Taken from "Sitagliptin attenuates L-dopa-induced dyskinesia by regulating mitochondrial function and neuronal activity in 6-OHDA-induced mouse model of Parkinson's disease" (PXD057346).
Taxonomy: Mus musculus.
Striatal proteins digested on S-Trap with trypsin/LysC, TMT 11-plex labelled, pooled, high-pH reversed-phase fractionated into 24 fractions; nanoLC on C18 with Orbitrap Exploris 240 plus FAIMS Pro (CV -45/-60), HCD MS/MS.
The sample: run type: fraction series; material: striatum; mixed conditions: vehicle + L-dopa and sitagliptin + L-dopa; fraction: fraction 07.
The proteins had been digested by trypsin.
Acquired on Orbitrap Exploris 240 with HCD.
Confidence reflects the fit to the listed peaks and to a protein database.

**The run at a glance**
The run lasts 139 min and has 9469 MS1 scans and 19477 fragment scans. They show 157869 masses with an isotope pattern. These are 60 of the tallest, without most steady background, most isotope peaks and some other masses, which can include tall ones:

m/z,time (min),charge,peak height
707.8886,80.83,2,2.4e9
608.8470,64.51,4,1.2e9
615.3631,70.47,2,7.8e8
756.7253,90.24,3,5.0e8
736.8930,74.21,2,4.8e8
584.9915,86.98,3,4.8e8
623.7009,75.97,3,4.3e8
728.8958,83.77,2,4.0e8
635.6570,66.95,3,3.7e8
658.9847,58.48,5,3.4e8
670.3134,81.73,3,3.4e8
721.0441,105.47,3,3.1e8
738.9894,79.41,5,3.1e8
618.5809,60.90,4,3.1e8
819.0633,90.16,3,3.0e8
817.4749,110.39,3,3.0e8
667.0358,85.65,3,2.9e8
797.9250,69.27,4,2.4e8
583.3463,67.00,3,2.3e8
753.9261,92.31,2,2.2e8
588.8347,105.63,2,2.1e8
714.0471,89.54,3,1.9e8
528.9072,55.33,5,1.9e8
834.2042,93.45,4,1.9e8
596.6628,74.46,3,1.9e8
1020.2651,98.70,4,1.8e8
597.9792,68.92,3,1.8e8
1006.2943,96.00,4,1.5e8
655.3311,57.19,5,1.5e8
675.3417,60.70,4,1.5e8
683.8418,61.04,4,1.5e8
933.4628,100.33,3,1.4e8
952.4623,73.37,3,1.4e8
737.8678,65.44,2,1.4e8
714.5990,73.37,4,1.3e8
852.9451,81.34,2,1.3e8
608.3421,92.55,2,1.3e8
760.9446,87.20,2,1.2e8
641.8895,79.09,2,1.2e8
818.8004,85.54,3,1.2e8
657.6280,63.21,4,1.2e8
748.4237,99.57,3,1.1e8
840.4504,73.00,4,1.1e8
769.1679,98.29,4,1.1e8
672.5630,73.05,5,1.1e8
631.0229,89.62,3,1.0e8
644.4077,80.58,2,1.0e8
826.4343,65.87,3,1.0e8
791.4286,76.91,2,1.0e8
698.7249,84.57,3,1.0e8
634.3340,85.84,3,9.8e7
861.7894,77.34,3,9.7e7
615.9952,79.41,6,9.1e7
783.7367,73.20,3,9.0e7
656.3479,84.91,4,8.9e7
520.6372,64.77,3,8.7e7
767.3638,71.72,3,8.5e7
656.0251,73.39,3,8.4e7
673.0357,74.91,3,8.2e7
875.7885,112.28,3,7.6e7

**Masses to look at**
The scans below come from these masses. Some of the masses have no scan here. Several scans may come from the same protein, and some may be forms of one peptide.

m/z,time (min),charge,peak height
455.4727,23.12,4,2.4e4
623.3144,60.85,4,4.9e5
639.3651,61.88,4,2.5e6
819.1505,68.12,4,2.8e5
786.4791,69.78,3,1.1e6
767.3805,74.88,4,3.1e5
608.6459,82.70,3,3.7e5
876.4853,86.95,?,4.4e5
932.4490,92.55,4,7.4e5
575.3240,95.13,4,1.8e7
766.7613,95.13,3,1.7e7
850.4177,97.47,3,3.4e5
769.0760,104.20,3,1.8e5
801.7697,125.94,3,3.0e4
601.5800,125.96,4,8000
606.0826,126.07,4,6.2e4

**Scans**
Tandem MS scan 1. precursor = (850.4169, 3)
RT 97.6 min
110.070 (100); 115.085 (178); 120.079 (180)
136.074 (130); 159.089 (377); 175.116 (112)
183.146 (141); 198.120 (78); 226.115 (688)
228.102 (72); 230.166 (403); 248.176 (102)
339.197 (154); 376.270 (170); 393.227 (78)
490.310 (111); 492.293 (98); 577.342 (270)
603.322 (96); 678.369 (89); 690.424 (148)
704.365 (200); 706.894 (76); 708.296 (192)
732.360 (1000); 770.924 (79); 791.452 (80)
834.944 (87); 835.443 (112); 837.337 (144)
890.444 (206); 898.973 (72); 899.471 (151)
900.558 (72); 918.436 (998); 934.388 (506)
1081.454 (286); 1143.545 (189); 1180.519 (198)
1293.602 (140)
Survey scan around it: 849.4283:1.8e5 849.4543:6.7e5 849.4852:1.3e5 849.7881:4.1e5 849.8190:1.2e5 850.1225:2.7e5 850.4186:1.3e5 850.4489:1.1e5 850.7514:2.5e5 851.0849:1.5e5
Best candidate: [TMT6plex]-ATSGGEWPQILVFPEGTC[Carbamidomethyl]TNR
Estimated probability: 99%
Identified fragments:
110.070 (100) (unknown); 115.085 (178) (unknown); 120.079 (180) (immonium F)
136.074 (130) (unknown); 159.089 (377) (immonium W); 175.116 (112) (y1)
183.146 (141) (unknown); 198.120 (78) (internal PQ-CO); 226.115 (688) (internal PQ)
228.102 (72) (unknown); 230.166 (403) (intact tag); 248.176 (102) (unknown)
339.197 (154) (internal PQI); 376.270 (170) (unknown); 393.227 (78) (unknown)
490.310 (111) (unknown); 492.293 (98) (unknown); 577.342 (270) (unknown)
603.322 (96) (b5); 678.369 (89) (unknown); 690.424 (148) (unknown)
704.365 (200) (a6); 706.894 (76) (unknown); 708.296 (192) (y6)
732.360 (1000) (b6); 770.924 (79) (unknown); 791.452 (80) (unknown)
834.944 (87) (unknown); 835.443 (112) (unknown); 837.337 (144) (y7)
890.444 (206) (a7); 898.973 (72) (unknown); 899.471 (151) (unknown)
900.558 (72) (unknown); 918.436 (998) (b7); 934.388 (506) (y8)
1081.454 (286) (y9); 1143.545 (189) (b9); 1180.519 (198) (y10)
1293.602 (140) (y11)

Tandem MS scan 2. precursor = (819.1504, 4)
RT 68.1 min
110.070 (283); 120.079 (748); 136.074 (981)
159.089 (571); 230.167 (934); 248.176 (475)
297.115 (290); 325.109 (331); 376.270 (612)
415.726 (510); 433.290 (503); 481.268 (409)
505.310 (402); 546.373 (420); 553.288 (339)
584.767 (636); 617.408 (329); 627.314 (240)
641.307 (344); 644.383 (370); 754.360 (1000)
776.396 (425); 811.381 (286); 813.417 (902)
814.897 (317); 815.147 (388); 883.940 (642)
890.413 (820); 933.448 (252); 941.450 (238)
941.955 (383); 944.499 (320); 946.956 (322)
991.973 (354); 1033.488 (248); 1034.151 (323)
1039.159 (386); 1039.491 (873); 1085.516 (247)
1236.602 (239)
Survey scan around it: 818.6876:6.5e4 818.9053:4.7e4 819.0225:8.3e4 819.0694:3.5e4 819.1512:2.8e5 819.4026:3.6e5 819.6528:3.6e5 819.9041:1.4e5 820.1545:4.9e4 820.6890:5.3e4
Best candidate: [TMT6plex]-TVERDFQWTDNTGLQYENWREK[TMT6plex]
Estimated probability: 99%
Identified fragments:
110.070 (283) (unknown); 120.079 (748) (immonium F); 136.074 (981) (immonium Y)
159.089 (571) (immonium W); 230.167 (934) (intact tag); 248.176 (475) (unknown)
297.115 (290) (unknown); 325.109 (331) (unknown); 376.270 (612) (y1)
415.726 (510) (b5^2); 433.290 (503) (unknown); 481.268 (409) (y5^2)
505.310 (402) (y2); 546.373 (420) (unknown); 553.288 (339) (b7^2)
584.767 (636) (unknown); 617.408 (329) (unknown); 627.314 (240) (y7^2)
641.307 (344) (unknown); 644.383 (370) (y3-NH3); 754.360 (1000) (b10^2)
776.396 (425) (y10^2); 811.381 (286) (b11^2); 813.417 (902) (b5-NH3)
814.897 (317) (precursor-NH3^4); 815.147 (388) (precursor-NH3^4 M+1); 883.940 (642) (y12^2)
890.413 (820) (b13^2); 933.448 (252) (unknown); 941.450 (238) (y13^2)
941.955 (383) (y13^2 M+1); 944.499 (320) (y5-NH3); 946.956 (322) (b14^2)
991.973 (354) (y14^2); 1033.488 (248) (unknown); 1034.151 (323) (unknown)
1039.159 (386) (unknown); 1039.491 (873) (unknown); 1085.516 (247) (unknown)
1236.602 (239) (y7-NH3)

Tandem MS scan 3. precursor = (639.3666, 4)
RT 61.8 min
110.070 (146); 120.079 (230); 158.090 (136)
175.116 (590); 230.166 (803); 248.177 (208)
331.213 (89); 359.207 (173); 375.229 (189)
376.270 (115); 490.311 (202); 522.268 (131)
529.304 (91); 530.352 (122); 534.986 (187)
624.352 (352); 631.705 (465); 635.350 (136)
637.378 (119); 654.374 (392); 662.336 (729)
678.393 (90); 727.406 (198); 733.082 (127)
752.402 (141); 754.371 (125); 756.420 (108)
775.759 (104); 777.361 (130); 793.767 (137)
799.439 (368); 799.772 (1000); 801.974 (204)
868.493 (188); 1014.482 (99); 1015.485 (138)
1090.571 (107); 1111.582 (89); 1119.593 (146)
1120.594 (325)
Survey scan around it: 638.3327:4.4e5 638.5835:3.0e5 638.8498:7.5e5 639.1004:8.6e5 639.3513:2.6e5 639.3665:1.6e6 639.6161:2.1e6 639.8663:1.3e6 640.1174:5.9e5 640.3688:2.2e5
Best candidate: [TMT6plex]-EYLTK[TMT6plex]VDK[TMT6plex]LDASESLR
Estimated probability: 99%
Identified fragments:
110.070 (146) (unknown); 120.079 (230) (unknown); 158.090 (136) (y1-NH3)
175.116 (590) (y1); 230.166 (803) (intact tag); 248.177 (208) (unknown)
331.213 (89) (a1); 359.207 (173) (b1); 375.229 (189) (y3)
376.270 (115) (unknown); 490.311 (202) (unknown); 522.268 (131) (b2)
529.304 (91) (unknown); 530.352 (122) (unknown); 534.986 (187) (unknown)
624.352 (352) (y9^2); 631.705 (465) (b10^3); 635.350 (136) (b3)
637.378 (119) (unknown); 654.374 (392) (b7^2); 662.336 (729) (y6)
678.393 (90) (y14^3); 727.406 (198) (b13^3); 733.082 (127) (unknown)
752.402 (141) (unknown); 754.371 (125) (unknown); 756.420 (108) (b14^3)
775.759 (104) (unknown); 777.361 (130) (y7); 793.767 (137) (unknown)
799.439 (368) (unknown); 799.772 (1000) (unknown); 801.974 (204) (unknown)
868.493 (188) (unknown); 1014.482 (99) (unknown); 1015.485 (138) (unknown)
1090.571 (107) (unknown); 1111.582 (89) (unknown); 1119.593 (146) (unknown)
1120.594 (325) (unknown)

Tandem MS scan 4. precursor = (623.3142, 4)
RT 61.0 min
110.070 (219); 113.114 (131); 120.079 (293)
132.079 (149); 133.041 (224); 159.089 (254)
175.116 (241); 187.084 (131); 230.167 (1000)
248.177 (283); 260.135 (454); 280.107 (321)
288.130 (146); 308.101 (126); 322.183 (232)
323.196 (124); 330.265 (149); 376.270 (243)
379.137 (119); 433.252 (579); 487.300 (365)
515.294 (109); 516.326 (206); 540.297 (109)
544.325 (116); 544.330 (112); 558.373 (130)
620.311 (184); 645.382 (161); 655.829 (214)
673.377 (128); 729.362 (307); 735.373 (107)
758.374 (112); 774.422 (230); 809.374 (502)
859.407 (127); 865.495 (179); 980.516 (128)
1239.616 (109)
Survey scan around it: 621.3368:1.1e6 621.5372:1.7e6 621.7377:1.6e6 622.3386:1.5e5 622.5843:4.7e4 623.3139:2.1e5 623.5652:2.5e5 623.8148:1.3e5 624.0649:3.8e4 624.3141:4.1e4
Best candidate: TWK[TMT6plex]EVC[Carbamidomethyl]FAC[Carbamidomethyl]VDGK[TMT6plex]EFR
Estimated probability: 99%
Identified fragments:
110.070 (219) (unknown); 113.114 (131) (unknown); 120.079 (293) (immonium F)
132.079 (149) (unknown); 133.041 (224) (immonium C(cam)); 159.089 (254) (immonium W)
175.116 (241) (y1); 187.084 (131) (unknown); 230.167 (1000) (intact tag)
248.177 (283) (unknown); 260.135 (454) (a2); 280.107 (321) (internal C[Carbamidomethyl]F-CO)
288.130 (146) (b2); 308.101 (126) (internal C[Carbamidomethyl]F); 322.183 (232) (y2)
323.196 (124) (b3^2); 330.265 (149) (unknown); 376.270 (243) (unknown)
379.137 (119) (internal C[Carbamidomethyl]FA); 433.252 (579) (y5^2); 487.300 (365) (internal K[TMT6plex]E)
515.294 (109) (unknown); 516.326 (206) (unknown); 540.297 (109) (y7^2)
544.325 (116) (internal GK[TMT6plex]E); 544.330 (112) (unknown); 558.373 (130) (unknown)
620.311 (184) (y8^2); 645.382 (161) (b3); 655.829 (214) (y9^2)
673.377 (128) (internal WK[TMT6plex]E); 729.362 (307) (y10^2); 735.373 (107) (unknown)
758.374 (112) (unknown); 774.422 (230) (b4); 809.374 (502) (y11^2)
859.407 (127) (unknown); 865.495 (179) (y5); 980.516 (128) (y6)
1239.616 (109) (y8)

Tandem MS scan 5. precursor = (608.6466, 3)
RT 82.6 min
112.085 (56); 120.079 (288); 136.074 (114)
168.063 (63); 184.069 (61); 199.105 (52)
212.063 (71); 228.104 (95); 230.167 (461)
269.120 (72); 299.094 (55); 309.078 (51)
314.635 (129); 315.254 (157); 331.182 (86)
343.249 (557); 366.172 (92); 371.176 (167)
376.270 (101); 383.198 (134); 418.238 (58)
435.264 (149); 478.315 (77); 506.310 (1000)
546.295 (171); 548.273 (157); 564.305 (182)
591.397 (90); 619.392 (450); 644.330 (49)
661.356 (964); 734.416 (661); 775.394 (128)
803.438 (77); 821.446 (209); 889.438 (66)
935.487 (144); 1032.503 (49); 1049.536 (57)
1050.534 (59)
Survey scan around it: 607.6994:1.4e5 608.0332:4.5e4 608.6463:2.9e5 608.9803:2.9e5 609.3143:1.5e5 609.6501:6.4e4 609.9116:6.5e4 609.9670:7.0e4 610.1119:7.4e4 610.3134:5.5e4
Best candidate: [TMT6plex]-IYIDSNNNPERFL
Estimated probability: 99%
Identified fragments:
112.085 (56) (immonium R-NH3); 120.079 (288) (immonium F); 136.074 (114) (immonium Y)
168.063 (63) (unknown); 184.069 (61) (unknown); 199.105 (52) (unknown)
212.063 (71) (unknown); 228.104 (95) (unknown); 230.167 (461) (intact tag)
269.120 (72) (unknown); 299.094 (55) (unknown); 309.078 (51) (unknown)
314.635 (129) (unknown); 315.254 (157) (a1); 331.182 (86) (y5^2)
343.249 (557) (b1); 366.172 (92) (unknown); 371.176 (167) (unknown)
376.270 (101) (unknown); 383.198 (134) (internal PER); 418.238 (58) (y3-NH3)
435.264 (149) (y3); 478.315 (77) (a2); 506.310 (1000) (b2)
546.295 (171) (y4-H2O); 548.273 (157) (unknown); 564.305 (182) (y4)
591.397 (90) (a3); 619.392 (450) (b3); 644.330 (49) (y5-NH3)
661.356 (964) (y5); 734.416 (661) (b4); 775.394 (128) (y6)
803.438 (77) (b5-H2O); 821.446 (209) (b5); 889.438 (66) (y7)
935.487 (144) (b6); 1032.503 (49) (b7-NH3); 1049.536 (57) (b7)
1050.534 (59) (b7 M+1)

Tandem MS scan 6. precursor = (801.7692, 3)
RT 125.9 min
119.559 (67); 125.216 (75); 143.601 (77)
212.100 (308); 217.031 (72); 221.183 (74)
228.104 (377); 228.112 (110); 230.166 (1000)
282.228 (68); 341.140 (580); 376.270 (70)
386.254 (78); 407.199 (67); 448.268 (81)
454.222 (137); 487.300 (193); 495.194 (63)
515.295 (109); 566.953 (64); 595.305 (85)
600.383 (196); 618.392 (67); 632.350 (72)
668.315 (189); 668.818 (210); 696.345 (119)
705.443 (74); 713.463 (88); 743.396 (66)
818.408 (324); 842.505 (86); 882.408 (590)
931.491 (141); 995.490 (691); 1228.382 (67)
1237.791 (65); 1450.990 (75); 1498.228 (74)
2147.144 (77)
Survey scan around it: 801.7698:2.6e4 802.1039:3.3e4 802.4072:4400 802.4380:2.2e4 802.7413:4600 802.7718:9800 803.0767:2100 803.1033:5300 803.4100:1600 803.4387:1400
Best candidate: [TMT6plex]-AFM[Oxidation]TADLPNELIELLE[Dehydrated]K[TMT6plex]
Estimated probability: 90%
Identified fragments:
119.559 (67) (unknown); 125.216 (75) (unknown); 143.601 (77) (unknown)
212.100 (308) (unknown); 217.031 (72) (unknown); 221.183 (74) (unknown)
228.104 (377) (unknown); 228.112 (110) (unknown); 230.166 (1000) (intact tag)
282.228 (68) (unknown); 341.140 (580) (internal PNE); 376.270 (70) (y1)
386.254 (78) (unknown); 407.199 (67) (unknown); 448.268 (81) (b2)
454.222 (137) (internal LPNE); 487.300 (193) (y2); 495.194 (63) (unknown)
515.295 (109) (unknown); 566.953 (64) (unknown); 595.305 (85) (b3)
600.383 (196) (y3); 618.392 (67) (unknown); 632.350 (72) (b4-CH4SO)
668.315 (189) (unknown); 668.818 (210) (unknown); 696.345 (119) (b4)
705.443 (74) (unknown); 713.463 (88) (y4); 743.396 (66) (unknown)
818.408 (324) (b6-CH4SO); 842.505 (86) (y5); 882.408 (590) (b6)
931.491 (141) (b7-CH4SO); 995.490 (691) (b7); 1228.382 (67) (unknown)
1237.791 (65) (unknown); 1450.990 (75) (unknown); 1498.228 (74) (unknown)
2147.144 (77) (unknown)

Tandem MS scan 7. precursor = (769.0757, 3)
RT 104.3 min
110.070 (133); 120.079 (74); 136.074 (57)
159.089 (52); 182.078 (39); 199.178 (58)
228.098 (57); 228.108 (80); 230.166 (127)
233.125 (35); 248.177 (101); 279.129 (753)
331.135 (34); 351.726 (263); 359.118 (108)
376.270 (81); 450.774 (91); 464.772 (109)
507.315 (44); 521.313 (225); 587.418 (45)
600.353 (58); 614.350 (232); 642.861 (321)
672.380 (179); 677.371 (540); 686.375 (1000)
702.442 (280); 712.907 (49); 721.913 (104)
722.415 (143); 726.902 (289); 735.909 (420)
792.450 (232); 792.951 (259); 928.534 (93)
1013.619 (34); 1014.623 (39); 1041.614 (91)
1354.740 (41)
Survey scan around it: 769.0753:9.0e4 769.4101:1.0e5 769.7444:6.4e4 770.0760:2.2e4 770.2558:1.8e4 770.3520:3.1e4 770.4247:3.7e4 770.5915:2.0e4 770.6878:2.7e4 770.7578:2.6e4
Best candidate: [TMT6plex]-K[TMT6plex]DPELWGSVLLESNPY
Estimated probability: 99%
Identified fragments:
110.070 (133) (unknown); 120.079 (74) (unknown); 136.074 (57) (immonium Y)
159.089 (52) (immonium W); 182.078 (39) (y1); 199.178 (58) (unknown)
228.098 (57) (unknown); 228.108 (80) (unknown); 230.166 (127) (intact tag)
233.125 (35) (unknown); 248.177 (101) (unknown); 279.129 (753) (y2)
331.135 (34) (internal WGS); 351.726 (263) (b2^2); 359.118 (108) (unknown)
376.270 (81) (unknown); 450.774 (91) (unknown); 464.772 (109) (b4^2)
507.315 (44) (unknown); 521.313 (225) (b5^2); 587.418 (45) (b1)
600.353 (58) (unknown); 614.350 (232) (b6^2); 642.861 (321) (b7^2)
672.380 (179) (unknown); 677.371 (540) (b8-H2O^2); 686.375 (1000) (b8^2)
702.442 (280) (b2); 712.907 (49) (unknown); 721.913 (104) (unknown)
722.415 (143) (unknown); 726.902 (289) (b9-H2O^2); 735.909 (420) (b9^2)
792.450 (232) (b10^2); 792.951 (259) (b10^2 M+1); 928.534 (93) (b4)
1013.619 (34) (a5); 1014.623 (39) (a5 M+1); 1041.614 (91) (b5)
1354.740 (41) (unknown)

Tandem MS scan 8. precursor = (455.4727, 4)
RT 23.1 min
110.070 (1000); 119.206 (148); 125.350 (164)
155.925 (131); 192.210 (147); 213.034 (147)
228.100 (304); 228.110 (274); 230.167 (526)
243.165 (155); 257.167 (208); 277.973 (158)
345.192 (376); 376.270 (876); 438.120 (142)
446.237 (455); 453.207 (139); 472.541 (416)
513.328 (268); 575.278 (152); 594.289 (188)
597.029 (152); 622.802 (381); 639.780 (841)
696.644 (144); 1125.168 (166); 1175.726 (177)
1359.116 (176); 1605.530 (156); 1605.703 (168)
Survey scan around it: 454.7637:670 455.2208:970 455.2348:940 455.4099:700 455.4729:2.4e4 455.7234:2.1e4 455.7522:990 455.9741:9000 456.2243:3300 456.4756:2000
Best candidate: [TMT6plex]-DTEGC[Carbamidomethyl]DRGWHK[TMT6plex]
Estimated probability: 99%
Identified fragments:
110.070 (1000) (immonium H); 119.206 (148) (unknown); 125.350 (164) (unknown)
155.925 (131) (unknown); 192.210 (147) (unknown); 213.034 (147) (unknown)
228.100 (304) (unknown); 228.110 (274) (unknown); 230.167 (526) (intact tag)
243.165 (155) (unknown); 257.167 (208) (y2^2); 277.973 (158) (unknown)
345.192 (376) (b1); 376.270 (876) (y1); 438.120 (142) (unknown)
446.237 (455) (b2); 453.207 (139) (unknown); 472.541 (416) (unknown)
513.328 (268) (y2); 575.278 (152) (b3); 594.289 (188) (y7^2)
597.029 (152) (unknown); 622.802 (381) (y8^2); 639.780 (841) (unknown)
696.644 (144) (unknown); 1125.168 (166) (unknown); 1175.726 (177) (unknown)
1359.116 (176) (unknown); 1605.530 (156) (unknown); 1605.703 (168) (unknown)

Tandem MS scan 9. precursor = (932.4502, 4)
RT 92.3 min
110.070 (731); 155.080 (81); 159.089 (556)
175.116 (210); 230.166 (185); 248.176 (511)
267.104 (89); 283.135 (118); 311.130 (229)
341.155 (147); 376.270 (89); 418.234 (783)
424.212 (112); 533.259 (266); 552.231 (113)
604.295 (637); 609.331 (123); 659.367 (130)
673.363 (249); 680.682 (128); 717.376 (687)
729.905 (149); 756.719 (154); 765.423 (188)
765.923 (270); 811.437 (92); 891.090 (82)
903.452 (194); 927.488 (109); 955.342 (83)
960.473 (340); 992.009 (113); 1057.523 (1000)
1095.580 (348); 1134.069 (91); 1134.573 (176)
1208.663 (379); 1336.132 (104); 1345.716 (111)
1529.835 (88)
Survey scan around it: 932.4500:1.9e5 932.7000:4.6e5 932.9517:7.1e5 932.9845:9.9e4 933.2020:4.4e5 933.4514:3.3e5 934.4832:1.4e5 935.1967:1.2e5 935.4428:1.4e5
Best candidate: [TMT6plex]-Q[Ammonia-loss]GAALASVGQLHLAWHEGLDQC[Carbamidomethyl]DPGWLADGSVR
Estimated probability: 25%
Could also be: [TMT6plex]-QGAALASVGQ[Ammonia-loss]LHLAWHEGLDQC[Carbamidomethyl]DPGWLADGSVR [10%]; none of these [65%]
The peaks do not settle the modification site.
Identified fragments (first sequence):
110.070 (731) (immonium H); 155.080 (81) (internal PG); 159.089 (556) (immonium W)
175.116 (210) (y1); 230.166 (185) (intact tag); 248.176 (511) (unknown)
267.104 (89) (internal HE); 283.135 (118) (unknown); 311.130 (229) (unknown)
341.155 (147) (internal PGW); 376.270 (89) (unknown); 418.234 (783) (y4)
424.212 (112) (unknown); 533.259 (266) (y5); 552.231 (113) (unknown)
604.295 (637) (y6); 609.331 (123) (unknown); 659.367 (130) (unknown)
673.363 (249) (b12^2); 680.682 (128) (unknown); 717.376 (687) (y7)
729.905 (149) (b13^2); 756.719 (154) (unknown); 765.423 (188) (b14^2)
765.923 (270) (b14^2 M+1); 811.437 (92) (b7); 891.090 (82) (unknown)
903.452 (194) (y8); 927.488 (109) (unknown); 955.342 (83) (unknown)
960.473 (340) (y9); 992.009 (113) (unknown); 1057.523 (1000) (y10)
1095.580 (348) (b10); 1134.069 (91) (b20^2); 1134.573 (176) (b20^2 M+1)
1208.663 (379) (b11); 1336.132 (104) (unknown); 1345.716 (111) (b12)
1529.835 (88) (b14)

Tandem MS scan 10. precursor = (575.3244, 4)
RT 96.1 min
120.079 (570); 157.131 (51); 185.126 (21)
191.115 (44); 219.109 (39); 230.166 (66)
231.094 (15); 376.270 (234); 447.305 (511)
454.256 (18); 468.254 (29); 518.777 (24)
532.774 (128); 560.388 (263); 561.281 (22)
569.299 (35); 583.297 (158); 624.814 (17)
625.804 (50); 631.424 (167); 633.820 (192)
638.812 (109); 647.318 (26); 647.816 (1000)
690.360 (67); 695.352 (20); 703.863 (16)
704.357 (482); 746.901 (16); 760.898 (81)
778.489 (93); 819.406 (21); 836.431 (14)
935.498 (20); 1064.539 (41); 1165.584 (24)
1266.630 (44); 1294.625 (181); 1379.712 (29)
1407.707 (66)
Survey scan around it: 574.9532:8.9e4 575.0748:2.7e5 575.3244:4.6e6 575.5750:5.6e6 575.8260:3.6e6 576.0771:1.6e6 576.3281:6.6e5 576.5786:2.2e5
Best candidate: [TMT6plex]-ARESYVETELIFALAK[TMT6plex]
Estimated probability: 99%
Identified fragments:
120.079 (570) (immonium F); 157.131 (51) (internal AL-CO); 185.126 (21) (internal AL)
191.115 (44) (internal FA-CO); 219.109 (39) (internal FA); 230.166 (66) (intact tag)
231.094 (15) (internal ET); 376.270 (234) (y1); 447.305 (511) (y2)
454.256 (18) (unknown); 468.254 (29) (b6^2); 518.777 (24) (unknown)
532.774 (128) (b7^2); 560.388 (263) (y3); 561.281 (22) (unknown)
569.299 (35) (unknown); 583.297 (158) (b8^2); 624.814 (17) (unknown)
625.804 (50) (unknown); 631.424 (167) (y4); 633.820 (192) (unknown)
638.812 (109) (b9-H2O^2); 647.318 (26) (unknown); 647.816 (1000) (b9^2)
690.360 (67) (unknown); 695.352 (20) (b10-H2O^2); 703.863 (16) (unknown)
704.357 (482) (b10^2); 746.901 (16) (unknown); 760.898 (81) (b11^2)
778.489 (93) (y5); 819.406 (21) (b5-NH3); 836.431 (14) (b5)
935.498 (20) (b6); 1064.539 (41) (b7); 1165.584 (24) (b8)
1266.630 (44) (a9); 1294.625 (181) (b9); 1379.712 (29) (a10)
1407.707 (66) (b10)

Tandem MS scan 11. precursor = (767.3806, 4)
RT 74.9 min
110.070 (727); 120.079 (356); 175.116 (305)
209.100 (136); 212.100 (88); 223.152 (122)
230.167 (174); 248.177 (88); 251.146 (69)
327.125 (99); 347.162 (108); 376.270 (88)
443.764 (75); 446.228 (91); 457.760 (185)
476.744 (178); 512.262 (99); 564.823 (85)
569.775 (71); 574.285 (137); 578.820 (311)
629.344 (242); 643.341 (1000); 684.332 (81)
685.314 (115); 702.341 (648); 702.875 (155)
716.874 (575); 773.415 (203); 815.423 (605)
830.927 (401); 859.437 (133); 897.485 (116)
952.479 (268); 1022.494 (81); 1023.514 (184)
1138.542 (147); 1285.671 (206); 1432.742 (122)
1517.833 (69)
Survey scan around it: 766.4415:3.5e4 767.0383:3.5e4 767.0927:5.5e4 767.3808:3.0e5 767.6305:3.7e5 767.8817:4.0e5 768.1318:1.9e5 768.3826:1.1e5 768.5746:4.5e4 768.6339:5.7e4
Best candidate: [TMT6plex]-TNRLAELEEFIN[Deamidated]GPNN[Deamidated]AHIQQVGDR
Estimated probability: 98%
Identified fragments:
110.070 (727) (immonium H); 120.079 (356) (immonium F); 175.116 (305) (y1)
209.100 (136) (internal AH); 212.100 (88) (internal PN); 223.152 (122) (internal HI-CO)
230.167 (174) (intact tag); 248.177 (88) (unknown); 251.146 (69) (internal HI)
327.125 (99) (internal PNN[Deamidated]); 347.162 (108) (y3); 376.270 (88) (unknown)
443.764 (75) (unknown); 446.228 (91) (y4); 457.760 (185) (b6^2)
476.744 (178) (y8^2); 512.262 (99) (y9^2); 564.823 (85) (unknown)
569.775 (71) (y10^2); 574.285 (137) (y5); 578.820 (311) (b8^2)
629.344 (242) (unknown); 643.341 (1000) (b9^2); 684.332 (81) (y6-H2O)
685.314 (115) (y6-NH3); 702.341 (648) (y6); 702.875 (155) (unknown)
716.874 (575) (b10^2); 773.415 (203) (b11^2); 815.423 (605) (y7)
830.927 (401) (b12^2); 859.437 (133) (b13^2); 897.485 (116) (b6-NH3)
952.479 (268) (y8); 1022.494 (81) (b16^2); 1023.514 (184) (y9)
1138.542 (147) (y10); 1285.671 (206) (b9); 1432.742 (122) (b10)
1517.833 (69) (unknown)

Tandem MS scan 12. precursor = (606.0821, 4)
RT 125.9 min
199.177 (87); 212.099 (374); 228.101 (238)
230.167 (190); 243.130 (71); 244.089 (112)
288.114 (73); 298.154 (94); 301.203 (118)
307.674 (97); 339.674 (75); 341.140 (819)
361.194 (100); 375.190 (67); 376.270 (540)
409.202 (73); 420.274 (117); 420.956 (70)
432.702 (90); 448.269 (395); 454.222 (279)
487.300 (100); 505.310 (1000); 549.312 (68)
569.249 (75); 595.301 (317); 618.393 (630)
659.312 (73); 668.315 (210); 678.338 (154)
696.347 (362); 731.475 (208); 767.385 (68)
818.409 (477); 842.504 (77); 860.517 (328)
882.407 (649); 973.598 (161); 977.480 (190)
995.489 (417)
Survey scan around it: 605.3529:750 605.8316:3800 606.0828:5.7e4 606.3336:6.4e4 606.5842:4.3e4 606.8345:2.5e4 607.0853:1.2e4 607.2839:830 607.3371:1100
Relative to scan 6, this peptide measures about 18.01 Da heavier. Recurring here: that scan's b2, b3, b4, b6, b7 and y1. Moved by the same mass: scan 6's y2 to 505.310, y3 to 618.393, y4 to 731.475, y5 to 860.517.
Best candidate: [TMT6plex]-AFM[Oxidation]TADLPNELIELLEK[TMT6plex]
Estimated probability: 99%
Identified fragments:
199.177 (87) (unknown); 212.099 (374) (internal PN); 228.101 (238) (unknown)
230.167 (190) (intact tag); 243.130 (71) (internal EL); 244.089 (112) (internal NE)
288.114 (73) (internal TAD); 298.154 (94) (unknown); 301.203 (118) (b1)
307.674 (97) (unknown); 339.674 (75) (unknown); 341.140 (819) (internal PNE)
361.194 (100) (unknown); 375.190 (67) (unknown); 376.270 (540) (y1)
409.202 (73) (unknown); 420.274 (117) (a2); 420.956 (70) (unknown)
432.702 (90) (unknown); 448.269 (395) (b2); 454.222 (279) (internal LPNE)
487.300 (100) (y2-H2O); 505.310 (1000) (y2); 549.312 (68) (unknown)
569.249 (75) (unknown); 595.301 (317) (b3); 618.393 (630) (y3)
659.312 (73) (unknown); 668.315 (210) (unknown); 678.338 (154) (b4-H2O)
696.347 (362) (b4); 731.475 (208) (y4); 767.385 (68) (b5)
818.409 (477) (b6-CH4SO); 842.504 (77) (y5-H2O); 860.517 (328) (y5)
882.407 (649) (b6); 973.598 (161) (y6); 977.480 (190) (b7-H2O)
995.489 (417) (b7)

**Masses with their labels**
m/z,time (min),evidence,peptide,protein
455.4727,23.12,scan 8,[TMT6plex]-DTEGC[Carbamidomethyl]DRGWHK[TMT6plex],Ncan
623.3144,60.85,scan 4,TWK[TMT6plex]EVC[Carbamidomethyl]FAC[Carbamidomethyl]VDGK[TMT6plex]EFR,Cltc
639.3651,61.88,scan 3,[TMT6plex]-EYLTK[TMT6plex]VDK[TMT6plex]LDASESLR,Cltc
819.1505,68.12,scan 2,[TMT6plex]-TVERDFQWTDNTGLQYENWREK[TMT6plex],Ncan
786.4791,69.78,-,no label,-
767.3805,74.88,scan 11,[TMT6plex]-TNRLAELEEFIN[Deamidated]GPNN[Deamidated]AHIQQVGDR,Cltc
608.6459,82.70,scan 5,[TMT6plex]-IYIDSNNNPERFL,Cltc
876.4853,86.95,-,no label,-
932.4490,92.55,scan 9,[TMT6plex]-Q[Ammonia-loss]GAALASVGQLHLAWHEGLDQC[Carbamidomethyl]DPGWLADGSVR (only a guess),"Ncan, if the peptide is right"
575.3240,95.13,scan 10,[TMT6plex]-ARESYVETELIFALAK[TMT6plex],Cltc
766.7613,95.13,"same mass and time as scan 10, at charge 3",[TMT6plex]-ARESYVETELIFALAK[TMT6plex],Cltc
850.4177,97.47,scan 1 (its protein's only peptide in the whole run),[TMT6plex]-ATSGGEWPQILVFPEGTC[Carbamidomethyl]TNR,Lpcat2 (rests on one peptide)
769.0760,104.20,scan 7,[TMT6plex]-K[TMT6plex]DPELWGSVLLESNPY,Cltc
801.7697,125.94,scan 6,[TMT6plex]-AFM[Oxidation]TADLPNELIELLE[Dehydrated]K[TMT6plex],Cltc
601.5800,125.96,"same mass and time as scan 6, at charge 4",[TMT6plex]-AFM[Oxidation]TADLPNELIELLE[Dehydrated]K[TMT6plex],Cltc
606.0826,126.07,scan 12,[TMT6plex]-AFM[Oxidation]TADLPNELIELLEK[TMT6plex],Cltc

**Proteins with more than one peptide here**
- Scans 2 and 8: 2 peptides of Neurocan core protein (Ncan, P55066). These scans cover residues 1036-1046 and 1103-1124 of its 1268 residues. Scan 9 may belong here too.
- Scans 3, 4, 5, 6, 7, 10, 11 and 12: 7 peptides of Clathrin heavy chain 1 (Cltc, Q68FD5). These scans cover residues 882-894, 951-966, 994-1010, 1164-1204, 1252-1267 and 1605-1620 of its 1675 residues.